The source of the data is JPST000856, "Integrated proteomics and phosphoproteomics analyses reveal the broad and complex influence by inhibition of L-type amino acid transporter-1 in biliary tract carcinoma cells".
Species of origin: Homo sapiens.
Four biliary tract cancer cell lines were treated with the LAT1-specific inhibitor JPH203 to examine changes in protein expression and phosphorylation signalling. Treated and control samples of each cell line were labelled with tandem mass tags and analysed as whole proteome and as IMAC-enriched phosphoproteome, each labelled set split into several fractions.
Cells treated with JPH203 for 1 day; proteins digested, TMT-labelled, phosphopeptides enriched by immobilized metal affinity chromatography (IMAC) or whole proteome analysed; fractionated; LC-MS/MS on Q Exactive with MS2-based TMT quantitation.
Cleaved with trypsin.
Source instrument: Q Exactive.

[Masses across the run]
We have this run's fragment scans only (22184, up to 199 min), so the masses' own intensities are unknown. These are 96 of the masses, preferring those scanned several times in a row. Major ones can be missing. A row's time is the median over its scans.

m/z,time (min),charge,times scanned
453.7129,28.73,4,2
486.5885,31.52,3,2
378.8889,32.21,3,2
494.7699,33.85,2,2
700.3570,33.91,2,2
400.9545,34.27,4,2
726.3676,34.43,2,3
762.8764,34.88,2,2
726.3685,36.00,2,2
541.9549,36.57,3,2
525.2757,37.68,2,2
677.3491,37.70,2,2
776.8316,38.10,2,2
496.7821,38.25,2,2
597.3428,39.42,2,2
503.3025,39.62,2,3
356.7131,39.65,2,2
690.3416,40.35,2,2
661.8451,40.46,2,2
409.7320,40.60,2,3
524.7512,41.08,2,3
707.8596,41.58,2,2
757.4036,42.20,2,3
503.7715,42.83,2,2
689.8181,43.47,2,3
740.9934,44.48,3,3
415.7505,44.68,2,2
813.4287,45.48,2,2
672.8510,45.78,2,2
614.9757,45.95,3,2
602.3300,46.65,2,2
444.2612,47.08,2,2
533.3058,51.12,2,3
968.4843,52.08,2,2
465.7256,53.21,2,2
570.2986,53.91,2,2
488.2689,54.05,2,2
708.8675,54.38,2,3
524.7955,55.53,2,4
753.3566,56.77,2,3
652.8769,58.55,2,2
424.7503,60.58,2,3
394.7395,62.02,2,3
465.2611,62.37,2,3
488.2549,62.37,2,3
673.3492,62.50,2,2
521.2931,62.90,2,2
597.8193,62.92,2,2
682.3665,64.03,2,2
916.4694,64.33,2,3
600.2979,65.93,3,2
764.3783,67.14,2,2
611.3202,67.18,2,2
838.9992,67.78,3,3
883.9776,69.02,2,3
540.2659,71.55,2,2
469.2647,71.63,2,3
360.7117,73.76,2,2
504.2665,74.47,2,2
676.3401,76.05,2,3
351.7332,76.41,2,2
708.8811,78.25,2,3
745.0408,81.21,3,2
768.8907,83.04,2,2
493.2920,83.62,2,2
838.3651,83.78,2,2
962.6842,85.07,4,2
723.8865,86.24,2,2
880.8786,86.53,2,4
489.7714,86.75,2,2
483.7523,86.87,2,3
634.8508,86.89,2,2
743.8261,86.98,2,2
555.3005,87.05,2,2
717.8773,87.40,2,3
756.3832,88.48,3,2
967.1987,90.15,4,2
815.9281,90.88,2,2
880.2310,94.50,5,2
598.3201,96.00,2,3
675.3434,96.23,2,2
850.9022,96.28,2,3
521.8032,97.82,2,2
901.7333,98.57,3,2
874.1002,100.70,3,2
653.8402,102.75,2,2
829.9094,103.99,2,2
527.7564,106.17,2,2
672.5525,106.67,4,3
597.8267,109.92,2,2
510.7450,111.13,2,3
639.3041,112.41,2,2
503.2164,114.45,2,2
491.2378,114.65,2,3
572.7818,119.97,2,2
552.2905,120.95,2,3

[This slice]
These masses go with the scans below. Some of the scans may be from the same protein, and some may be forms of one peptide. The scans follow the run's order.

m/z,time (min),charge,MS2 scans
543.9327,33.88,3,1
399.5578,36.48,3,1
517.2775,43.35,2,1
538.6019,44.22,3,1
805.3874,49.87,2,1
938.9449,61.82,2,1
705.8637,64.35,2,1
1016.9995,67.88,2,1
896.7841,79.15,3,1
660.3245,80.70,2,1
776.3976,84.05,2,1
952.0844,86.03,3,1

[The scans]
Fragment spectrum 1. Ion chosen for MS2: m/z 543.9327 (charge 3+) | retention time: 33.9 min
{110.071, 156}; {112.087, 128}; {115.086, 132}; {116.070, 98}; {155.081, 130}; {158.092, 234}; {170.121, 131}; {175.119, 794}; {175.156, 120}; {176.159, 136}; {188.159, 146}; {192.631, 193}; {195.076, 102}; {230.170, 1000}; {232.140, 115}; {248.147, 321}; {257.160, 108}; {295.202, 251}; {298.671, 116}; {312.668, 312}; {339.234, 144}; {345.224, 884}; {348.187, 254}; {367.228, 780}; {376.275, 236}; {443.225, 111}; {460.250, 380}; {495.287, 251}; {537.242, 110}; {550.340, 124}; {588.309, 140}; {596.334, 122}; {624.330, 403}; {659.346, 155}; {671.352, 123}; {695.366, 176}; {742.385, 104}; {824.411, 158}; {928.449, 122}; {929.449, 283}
Assignments:
110.071  immonium H
112.087  immonium R-NH3
158.092  y(1)-NH3+
175.119  y(1)+
230.170  whole tag
248.147  b(2)++
257.160  y(2)-NH3+
312.668  b(3)++
339.234  a(1)+
345.224  y(3)+
348.187  b(4)++
367.228  b(1)+
443.225  y(4)-NH3+
460.250  y(4)+
495.287  b(2)+
588.309  y(5)+
596.334  a(3)+
624.330  b(3)+
659.346  y(6)+
695.366  b(4)+
742.385  y(7)-CH4SO+
824.411  b(5)+
Peptide call: (tmt)-HQEAEM(ox)AQN(deam)AVR, probability 99%

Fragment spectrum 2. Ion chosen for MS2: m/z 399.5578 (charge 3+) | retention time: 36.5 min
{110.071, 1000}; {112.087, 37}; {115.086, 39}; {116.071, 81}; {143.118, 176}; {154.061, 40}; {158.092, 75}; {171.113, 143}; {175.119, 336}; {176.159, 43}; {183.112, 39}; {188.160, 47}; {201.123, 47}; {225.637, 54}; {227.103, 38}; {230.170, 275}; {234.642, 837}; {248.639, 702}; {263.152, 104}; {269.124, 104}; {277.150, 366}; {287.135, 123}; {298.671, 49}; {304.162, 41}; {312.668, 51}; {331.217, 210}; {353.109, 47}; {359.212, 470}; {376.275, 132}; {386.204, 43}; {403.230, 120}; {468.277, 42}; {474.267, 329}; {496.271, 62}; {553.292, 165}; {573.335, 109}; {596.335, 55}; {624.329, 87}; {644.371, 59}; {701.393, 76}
Assignments:
110.071  immonium H
112.087  immonium R-NH3
143.118  internal-AV-CO
158.092  y(1)-NH3+
171.113  internal-AV
175.119  y(1)+
230.170  whole tag
248.639  b(2)++
277.150  b(3)++
287.135  y(2)-NH3+
304.162  y(2)+
312.668  b(4)++
331.217  a(1)+
359.212  b(1)+
386.204  y(3)-NH3+
403.230  y(3)+
468.277  a(2)+
474.267  y(4)+
496.271  b(2)+
553.292  b(3)+
573.335  y(5)+
596.335  a(4)+
624.329  b(4)+
644.371  y(6)+
701.393  y(7)+
Peptide call: (tmt)-EHGAVAVER, probability 99%

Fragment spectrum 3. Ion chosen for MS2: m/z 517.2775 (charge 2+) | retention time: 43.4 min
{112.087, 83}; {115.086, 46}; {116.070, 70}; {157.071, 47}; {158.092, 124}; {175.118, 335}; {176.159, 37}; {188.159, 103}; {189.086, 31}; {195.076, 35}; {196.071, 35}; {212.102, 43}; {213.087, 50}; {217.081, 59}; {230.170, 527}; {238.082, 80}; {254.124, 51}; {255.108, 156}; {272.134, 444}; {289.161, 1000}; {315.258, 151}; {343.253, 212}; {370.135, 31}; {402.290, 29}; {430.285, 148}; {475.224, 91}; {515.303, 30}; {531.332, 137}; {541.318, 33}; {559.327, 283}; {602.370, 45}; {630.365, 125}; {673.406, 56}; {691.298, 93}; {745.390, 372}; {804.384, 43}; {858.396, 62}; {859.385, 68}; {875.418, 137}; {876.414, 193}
Assignments:
112.087  immonium R-NH3
158.092  y(1)-NH3+
175.118  y(1)+
189.086  internal-SE-CO
217.081  internal-SE
230.170  whole tag
272.134  y(2)-NH3+
289.161  y(2)+
315.258  a(1)+
343.253  b(1)+
402.290  a(2)+
430.285  b(2)+
475.224  y(4)+
531.332  a(3)+
541.318  b(3)-H2O+
559.327  b(3)+
602.370  a(4)+
630.365  b(4)+
691.298  y(6)+
745.390  b(5)+
Peptide call: (tmt)-LSEADNR, probability 99%

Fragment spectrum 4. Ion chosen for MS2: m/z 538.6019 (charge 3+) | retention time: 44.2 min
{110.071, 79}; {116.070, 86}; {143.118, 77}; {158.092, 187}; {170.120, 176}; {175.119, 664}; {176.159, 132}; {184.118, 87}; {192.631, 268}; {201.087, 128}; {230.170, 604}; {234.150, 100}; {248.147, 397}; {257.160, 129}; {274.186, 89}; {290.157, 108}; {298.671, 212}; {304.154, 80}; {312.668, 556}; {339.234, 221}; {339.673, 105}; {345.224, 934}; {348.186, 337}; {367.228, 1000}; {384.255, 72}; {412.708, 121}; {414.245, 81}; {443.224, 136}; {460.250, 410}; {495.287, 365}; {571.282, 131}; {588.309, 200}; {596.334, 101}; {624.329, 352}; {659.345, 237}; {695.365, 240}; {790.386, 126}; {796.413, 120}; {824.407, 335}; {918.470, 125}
Against scan 1, the neutral mass is about 15.99 Da lighter. Shared peaks include scan 1's b(4)+, b(4)++, b(5)+, y(1)+, y(3)+, y(4)+, y(5)+ and y(6)+.
Assignments:
110.071  immonium H
158.092  y(1)-NH3+
175.119  y(1)+
184.118  b(1)++
201.087  internal-EA
230.170  whole tag
248.147  b(2)++
257.160  y(2)-NH3+
274.186  y(2)+
304.154  b(3)-NH3++
312.668  b(3)++
339.234  a(1)+
339.673  b(4)-NH3++
345.224  y(3)+
348.186  b(4)++
367.228  b(1)+
412.708  b(5)++
443.224  y(4)-NH3+
460.250  y(4)+
495.287  b(2)+
571.282  y(5)-NH3+
588.309  y(5)+
596.334  a(3)+
624.329  b(3)+
659.345  y(6)+
695.365  b(4)+
790.386  y(7)+
796.413  a(5)+
824.407  b(5)+
Peptide call: (tmt)-HQEAEMAQN(deam)AVR, probability 99%

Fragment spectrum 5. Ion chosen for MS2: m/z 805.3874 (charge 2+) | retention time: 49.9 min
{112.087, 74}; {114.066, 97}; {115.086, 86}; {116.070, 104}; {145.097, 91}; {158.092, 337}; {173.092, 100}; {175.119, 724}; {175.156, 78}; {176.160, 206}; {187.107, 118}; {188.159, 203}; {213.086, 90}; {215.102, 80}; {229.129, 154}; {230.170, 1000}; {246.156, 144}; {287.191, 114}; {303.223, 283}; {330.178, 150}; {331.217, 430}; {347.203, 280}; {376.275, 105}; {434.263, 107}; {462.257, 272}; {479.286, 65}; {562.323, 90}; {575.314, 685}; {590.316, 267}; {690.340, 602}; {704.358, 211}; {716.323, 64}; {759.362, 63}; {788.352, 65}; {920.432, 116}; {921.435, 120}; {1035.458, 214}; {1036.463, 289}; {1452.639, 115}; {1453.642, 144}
Assignments:
112.087  immonium R-NH3
145.097  internal-TA-CO
158.092  y(1)-NH3+
173.092  internal-TA
175.119  y(1)+
187.107  internal-DV-CO
215.102  internal-DV
229.129  y(2)-NH3+
230.170  whole tag
246.156  y(2)+
303.223  a(1)+
330.178  y(3)-NH3+
331.217  b(1)+
347.203  y(3)+
434.263  a(2)+
462.257  b(2)+
562.323  a(3)+
575.314  y(5)+
590.316  b(3)+
690.340  y(6)+
704.358  b(4)+
920.432  b(6)+
921.435  b(6)+ M+1
1035.458  b(7)+
Peptide call: (tmt)-TMQNTN(deam)DVETAR, probability 99%

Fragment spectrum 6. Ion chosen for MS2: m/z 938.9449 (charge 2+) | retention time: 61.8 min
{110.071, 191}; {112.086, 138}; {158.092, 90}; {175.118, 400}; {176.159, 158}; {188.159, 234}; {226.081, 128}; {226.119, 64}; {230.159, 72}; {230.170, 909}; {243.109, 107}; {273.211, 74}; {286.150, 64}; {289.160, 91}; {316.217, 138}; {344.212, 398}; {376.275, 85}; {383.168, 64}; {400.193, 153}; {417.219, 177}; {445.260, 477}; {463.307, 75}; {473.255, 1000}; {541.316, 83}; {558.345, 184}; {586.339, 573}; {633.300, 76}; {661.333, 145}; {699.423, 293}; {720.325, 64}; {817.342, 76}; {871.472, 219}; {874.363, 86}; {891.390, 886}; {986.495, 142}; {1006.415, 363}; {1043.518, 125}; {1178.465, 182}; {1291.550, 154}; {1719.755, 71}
Assignments:
112.086  immonium R-NH3
158.092  y(1)-NH3+
175.118  y(1)+
230.170  whole tag
243.109  internal-NQ
286.150  y(2)-NH3+
316.217  a(1)+
344.212  b(1)+
400.193  y(3)-NH3+
417.219  y(3)+
445.260  a(2)+
473.255  b(2)+
558.345  a(3)+
586.339  b(3)+
633.300  y(5)+
699.423  b(4)+
720.325  y(6)+
817.342  y(7)-NH3+
871.472  b(6)+
874.363  y(8)-NH3+
891.390  y(8)+
986.495  b(7)+
1006.415  y(9)+
1043.518  b(8)+
1178.465  y(11)+
1291.550  y(12)+
Peptide call: (tmt)-NELLGDDGNSSENQR, probability 99%

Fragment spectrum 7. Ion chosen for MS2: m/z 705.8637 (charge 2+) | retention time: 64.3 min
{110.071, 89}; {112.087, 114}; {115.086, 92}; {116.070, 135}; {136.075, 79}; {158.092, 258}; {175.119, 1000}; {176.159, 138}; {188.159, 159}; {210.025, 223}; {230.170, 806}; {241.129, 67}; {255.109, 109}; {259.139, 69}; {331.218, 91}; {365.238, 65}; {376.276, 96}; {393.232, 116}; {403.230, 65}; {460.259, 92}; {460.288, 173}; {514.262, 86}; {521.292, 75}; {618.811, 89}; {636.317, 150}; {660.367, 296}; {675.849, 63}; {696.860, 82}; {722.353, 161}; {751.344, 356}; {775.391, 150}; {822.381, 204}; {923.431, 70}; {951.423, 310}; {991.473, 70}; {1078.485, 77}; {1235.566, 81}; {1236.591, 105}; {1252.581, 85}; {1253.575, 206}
Assignments:
112.087  immonium R-NH3
136.075  immonium Y
158.092  y(1)-NH3+
175.119  y(1)+
230.170  whole tag
259.139  y(2)-NH3+
365.238  a(1)+
393.232  b(1)+
460.288  y(4)+
521.292  b(2)+
636.317  b(3)+
660.367  y(6)+
751.344  b(4)+
775.391  y(7)+
822.381  b(5)+
923.431  a(6)+
951.423  b(6)+
1236.591  b(9)+
Peptide call: (tmt)-YQDDAELATR, probability 90%

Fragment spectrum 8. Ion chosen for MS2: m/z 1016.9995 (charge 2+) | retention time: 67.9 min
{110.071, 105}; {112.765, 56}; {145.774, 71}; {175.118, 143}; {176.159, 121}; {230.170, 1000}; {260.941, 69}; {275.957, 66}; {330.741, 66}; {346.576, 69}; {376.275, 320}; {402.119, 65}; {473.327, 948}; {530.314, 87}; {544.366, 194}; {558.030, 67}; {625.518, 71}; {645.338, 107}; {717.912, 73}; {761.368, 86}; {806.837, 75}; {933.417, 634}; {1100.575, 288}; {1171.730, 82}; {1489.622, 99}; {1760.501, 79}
Assignments:
230.170  whole tag
376.275  y(1)+
473.327  y(2)+
530.314  internal-DK(tmt)G
544.366  y(3)+
645.338  internal-DDK(tmt)G
761.368  b(4)+
933.417  b(6)+
1100.575  y(8)+
1489.622  b(11)+
Peptide call: (ac)-MDDK(tmt)GDPSNEEAPK(tmt), probability 90%

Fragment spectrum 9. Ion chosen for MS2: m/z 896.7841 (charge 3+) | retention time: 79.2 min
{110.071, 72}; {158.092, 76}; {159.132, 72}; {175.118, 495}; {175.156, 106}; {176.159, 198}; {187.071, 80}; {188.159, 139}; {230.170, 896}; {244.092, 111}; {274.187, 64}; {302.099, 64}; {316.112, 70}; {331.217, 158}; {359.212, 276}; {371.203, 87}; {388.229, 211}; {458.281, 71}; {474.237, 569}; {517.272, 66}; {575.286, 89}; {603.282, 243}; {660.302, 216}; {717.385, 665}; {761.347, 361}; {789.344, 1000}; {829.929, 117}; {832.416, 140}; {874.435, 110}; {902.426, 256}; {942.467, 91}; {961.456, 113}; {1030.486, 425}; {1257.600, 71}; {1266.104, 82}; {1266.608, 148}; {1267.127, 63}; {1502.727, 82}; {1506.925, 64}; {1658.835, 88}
Assignments:
158.092  y(1)-NH3+
175.118  y(1)+
187.071  internal-EG
230.170  whole tag
244.092  internal-EN
274.187  y(2)+
302.099  internal-DEG
316.112  internal-EGE
331.217  a(1)+
359.212  b(1)+
371.203  y(3)-NH3+
388.229  y(3)+
474.237  b(2)+
517.272  y(4)+
575.286  a(3)+
603.282  b(3)+
660.302  b(4)+
717.385  y(6)+
761.347  a(5)+
789.344  b(5)+
829.929  y(12)++
832.416  y(7)+
874.435  a(6)+
902.426  b(6)+
942.467  internal-PENK(tmt)ED
961.456  y(8)+
1030.486  b(7)+
Peptide call: (tmt)-EDEGEIQPENK(tmt)EDSIENVR, probability 99%

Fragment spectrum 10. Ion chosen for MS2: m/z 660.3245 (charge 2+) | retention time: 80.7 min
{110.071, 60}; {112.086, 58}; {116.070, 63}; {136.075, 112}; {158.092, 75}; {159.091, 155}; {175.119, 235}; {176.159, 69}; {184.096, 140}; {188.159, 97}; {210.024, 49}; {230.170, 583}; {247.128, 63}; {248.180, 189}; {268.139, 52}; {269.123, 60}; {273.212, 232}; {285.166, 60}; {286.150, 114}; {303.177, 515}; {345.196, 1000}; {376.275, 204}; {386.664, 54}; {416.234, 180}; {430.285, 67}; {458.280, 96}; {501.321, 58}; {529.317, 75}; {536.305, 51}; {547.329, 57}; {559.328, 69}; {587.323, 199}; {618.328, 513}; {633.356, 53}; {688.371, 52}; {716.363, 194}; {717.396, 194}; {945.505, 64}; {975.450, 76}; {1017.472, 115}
Assignments:
112.086  immonium R-NH3
158.092  y(1)-NH3+
159.091  immonium W
175.119  y(1)+
230.170  whole tag
285.166  y(2)-H2O+
286.150  y(2)-NH3+
303.177  y(2)+
345.196  b(1)+
430.285  a(2)+
458.280  b(2)+
559.328  a(3)+
587.323  b(3)+
688.371  a(4)+
716.363  b(4)+
975.450  y(7)+
1017.472  b(6)+
Peptide call: (tmt)-DLEEWN(deam)QR, probability 95%

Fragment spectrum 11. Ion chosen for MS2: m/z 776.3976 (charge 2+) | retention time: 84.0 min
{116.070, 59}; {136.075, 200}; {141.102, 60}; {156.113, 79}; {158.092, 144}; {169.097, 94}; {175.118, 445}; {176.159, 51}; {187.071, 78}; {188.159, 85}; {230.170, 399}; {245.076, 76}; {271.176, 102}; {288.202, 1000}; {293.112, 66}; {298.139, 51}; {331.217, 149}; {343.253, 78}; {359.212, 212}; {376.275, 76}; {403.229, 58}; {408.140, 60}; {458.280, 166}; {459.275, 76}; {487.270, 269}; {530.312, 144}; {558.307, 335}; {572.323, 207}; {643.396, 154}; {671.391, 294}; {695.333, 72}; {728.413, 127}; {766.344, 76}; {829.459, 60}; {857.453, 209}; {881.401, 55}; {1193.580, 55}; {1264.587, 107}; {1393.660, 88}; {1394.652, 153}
Assignments:
136.075  immonium Y
158.092  y(1)-NH3+
175.118  y(1)+
187.071  internal-GE
230.170  whole tag
245.076  internal-ED
271.176  y(2)-NH3+
288.202  y(2)+
293.112  internal-EY
331.217  a(1)+
359.212  b(1)+
403.229  y(3)+
408.140  internal-YED
459.275  a(2)+
487.270  b(2)+
530.312  a(3)+
558.307  b(3)+
643.396  a(4)+
671.391  b(4)+
695.333  y(5)+
728.413  b(5)+
829.459  a(6)+
857.453  b(6)+
881.401  y(7)+
1193.580  y(10)+
1264.587  b(9)+
Peptide call: (tmt)-EQAIGEYEDLR, probability 99%

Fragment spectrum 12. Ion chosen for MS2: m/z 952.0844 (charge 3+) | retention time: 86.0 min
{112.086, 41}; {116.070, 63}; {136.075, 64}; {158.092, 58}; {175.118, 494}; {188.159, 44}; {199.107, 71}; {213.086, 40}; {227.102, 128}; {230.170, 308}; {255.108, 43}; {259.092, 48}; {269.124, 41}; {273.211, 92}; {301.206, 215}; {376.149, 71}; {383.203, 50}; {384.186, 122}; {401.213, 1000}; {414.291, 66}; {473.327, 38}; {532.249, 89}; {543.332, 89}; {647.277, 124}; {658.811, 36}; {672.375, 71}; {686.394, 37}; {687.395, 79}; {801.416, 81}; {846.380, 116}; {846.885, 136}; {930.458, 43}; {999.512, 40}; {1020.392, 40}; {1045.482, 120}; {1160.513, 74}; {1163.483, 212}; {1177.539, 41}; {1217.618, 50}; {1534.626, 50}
Assignments:
112.086  immonium R-NH3
136.075  immonium Y
158.092  y(1)-NH3+
175.118  y(1)+
199.107  internal-PE-CO
213.086  internal-DP
227.102  internal-PE
230.170  whole tag
259.092  internal-EE
273.211  a(1)+
301.206  b(1)+
376.149  internal-PYD
383.203  y(3)-H2O+
384.186  y(3)-NH3+
401.213  y(3)+
414.291  b(2)+
532.249  internal-DRPY
543.332  b(3)+
658.811  b(9)++
672.375  b(4)+
801.416  b(5)+
846.380  b(12)++
846.885  b(12)++ M+1
930.458  b(6)+
1045.482  b(7)+
1160.513  b(8)+
1163.483  y(9)+
Peptide call: (tmt)-ALEEEEDDRPYDPEEEYDPER, probability 99%

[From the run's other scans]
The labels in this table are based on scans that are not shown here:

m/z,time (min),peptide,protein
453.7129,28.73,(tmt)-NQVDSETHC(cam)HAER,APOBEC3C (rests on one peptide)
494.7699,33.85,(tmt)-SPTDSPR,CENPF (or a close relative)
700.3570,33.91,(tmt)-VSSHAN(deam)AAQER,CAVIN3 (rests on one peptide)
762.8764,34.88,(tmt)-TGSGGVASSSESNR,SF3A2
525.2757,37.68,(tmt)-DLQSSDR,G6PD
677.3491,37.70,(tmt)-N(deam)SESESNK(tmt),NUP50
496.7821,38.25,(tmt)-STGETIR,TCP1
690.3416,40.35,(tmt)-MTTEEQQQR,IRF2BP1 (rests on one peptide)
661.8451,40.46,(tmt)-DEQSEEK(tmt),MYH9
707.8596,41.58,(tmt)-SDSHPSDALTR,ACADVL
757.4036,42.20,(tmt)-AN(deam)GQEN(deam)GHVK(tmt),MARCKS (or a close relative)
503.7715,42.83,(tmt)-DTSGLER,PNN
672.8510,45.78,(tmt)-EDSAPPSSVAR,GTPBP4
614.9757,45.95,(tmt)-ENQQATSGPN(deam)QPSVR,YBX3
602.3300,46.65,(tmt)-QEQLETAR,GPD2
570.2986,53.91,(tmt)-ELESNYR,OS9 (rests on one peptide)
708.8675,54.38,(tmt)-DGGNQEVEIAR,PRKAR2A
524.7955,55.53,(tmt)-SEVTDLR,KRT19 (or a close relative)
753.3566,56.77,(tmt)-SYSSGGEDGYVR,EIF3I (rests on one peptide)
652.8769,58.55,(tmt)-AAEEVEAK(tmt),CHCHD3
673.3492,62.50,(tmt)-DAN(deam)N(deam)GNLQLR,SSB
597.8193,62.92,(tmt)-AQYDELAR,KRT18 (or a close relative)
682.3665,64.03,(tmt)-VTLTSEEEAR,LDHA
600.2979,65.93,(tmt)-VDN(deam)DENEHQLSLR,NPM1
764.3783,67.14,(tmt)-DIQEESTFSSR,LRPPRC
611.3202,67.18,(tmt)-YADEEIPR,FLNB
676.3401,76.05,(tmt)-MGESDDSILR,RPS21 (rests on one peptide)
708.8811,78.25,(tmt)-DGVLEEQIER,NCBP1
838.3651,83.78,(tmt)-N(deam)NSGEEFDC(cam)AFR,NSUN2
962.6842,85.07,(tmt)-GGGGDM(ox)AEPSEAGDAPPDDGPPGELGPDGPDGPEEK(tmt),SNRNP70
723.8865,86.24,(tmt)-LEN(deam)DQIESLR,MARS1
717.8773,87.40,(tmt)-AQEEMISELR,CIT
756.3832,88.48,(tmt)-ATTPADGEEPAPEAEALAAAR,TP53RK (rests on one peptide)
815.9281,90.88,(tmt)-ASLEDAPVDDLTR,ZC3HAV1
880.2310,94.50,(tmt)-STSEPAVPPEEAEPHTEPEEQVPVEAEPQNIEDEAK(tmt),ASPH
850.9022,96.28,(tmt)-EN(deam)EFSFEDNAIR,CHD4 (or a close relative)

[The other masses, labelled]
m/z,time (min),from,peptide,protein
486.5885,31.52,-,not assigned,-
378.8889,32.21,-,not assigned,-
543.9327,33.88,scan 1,(tmt)-HQEAEM(ox)AQN(deam)AVR,CTNNB1
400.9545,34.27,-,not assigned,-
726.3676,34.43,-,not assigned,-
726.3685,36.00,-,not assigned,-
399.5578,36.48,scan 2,(tmt)-EHGAVAVER,NSFL1C
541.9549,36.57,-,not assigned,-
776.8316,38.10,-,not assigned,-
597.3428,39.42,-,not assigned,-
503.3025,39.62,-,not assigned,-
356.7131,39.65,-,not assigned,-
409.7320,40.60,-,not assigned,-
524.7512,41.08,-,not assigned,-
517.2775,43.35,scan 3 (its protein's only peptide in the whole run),(tmt)-LSEADNR,SSR3 (rests on one peptide)
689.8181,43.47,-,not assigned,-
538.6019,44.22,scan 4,(tmt)-HQEAEMAQN(deam)AVR,CTNNB1
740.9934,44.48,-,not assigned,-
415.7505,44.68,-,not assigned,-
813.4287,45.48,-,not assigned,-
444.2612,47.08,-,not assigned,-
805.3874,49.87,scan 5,(tmt)-TMQNTN(deam)DVETAR,CTNNB1
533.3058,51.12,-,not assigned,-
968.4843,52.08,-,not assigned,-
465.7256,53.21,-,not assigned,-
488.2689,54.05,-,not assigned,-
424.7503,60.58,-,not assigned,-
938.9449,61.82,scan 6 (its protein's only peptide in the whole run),(tmt)-NELLGDDGNSSENQR,VTI1A (rests on one peptide)
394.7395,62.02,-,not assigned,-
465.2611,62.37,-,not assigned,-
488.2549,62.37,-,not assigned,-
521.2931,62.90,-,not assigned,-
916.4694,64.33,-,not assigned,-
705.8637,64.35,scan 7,(tmt)-YQDDAELATR,CTNNB1 (or a close relative)
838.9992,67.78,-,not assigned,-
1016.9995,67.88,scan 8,(ac)-MDDK(tmt)GDPSNEEAPK(tmt),DIDO1
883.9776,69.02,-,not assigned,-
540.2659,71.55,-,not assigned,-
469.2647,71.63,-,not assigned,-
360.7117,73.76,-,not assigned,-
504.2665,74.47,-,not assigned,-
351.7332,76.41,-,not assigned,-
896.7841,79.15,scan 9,(tmt)-EDEGEIQPENK(tmt)EDSIENVR,SHTN1
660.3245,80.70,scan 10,(tmt)-DLEEWN(deam)QR,CLTB
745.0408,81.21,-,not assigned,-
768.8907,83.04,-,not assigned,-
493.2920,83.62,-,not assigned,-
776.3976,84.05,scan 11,(tmt)-EQAIGEYEDLR,SHTN1
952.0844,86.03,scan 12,(tmt)-ALEEEEDDRPYDPEEEYDPER,DIDO1
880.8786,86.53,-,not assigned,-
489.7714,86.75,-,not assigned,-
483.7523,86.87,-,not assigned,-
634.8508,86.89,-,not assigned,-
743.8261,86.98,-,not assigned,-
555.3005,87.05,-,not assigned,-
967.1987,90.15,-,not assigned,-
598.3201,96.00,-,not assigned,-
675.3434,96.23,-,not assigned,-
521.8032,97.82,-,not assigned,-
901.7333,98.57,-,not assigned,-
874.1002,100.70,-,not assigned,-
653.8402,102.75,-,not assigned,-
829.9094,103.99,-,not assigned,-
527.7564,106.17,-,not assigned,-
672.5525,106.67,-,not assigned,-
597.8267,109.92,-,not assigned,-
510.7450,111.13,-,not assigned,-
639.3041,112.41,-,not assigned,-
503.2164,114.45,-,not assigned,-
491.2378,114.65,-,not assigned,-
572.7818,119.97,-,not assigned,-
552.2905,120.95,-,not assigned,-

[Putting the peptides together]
- Scans 1, 4, 5 and 7: 3 peptides of Catenin beta-1 (CTNNB1, P35222). These scans cover residues 142-151, 201-212 and 475-486 of its 781 residues. 1 of the peptides could also come from a close relative.
- Scans 8 and 12: 2 peptides of Death-inducer obliterator 1 (DIDO1, Q9BTC0). These scans cover residues 1-14 and 1375-1395 of its 2240 residues.
- Scans 9 and 11: 2 peptides of Shootin-1 (SHTN1, A0MZ66). These scans cover residues 18-28 and 606-624 of its 631 residues.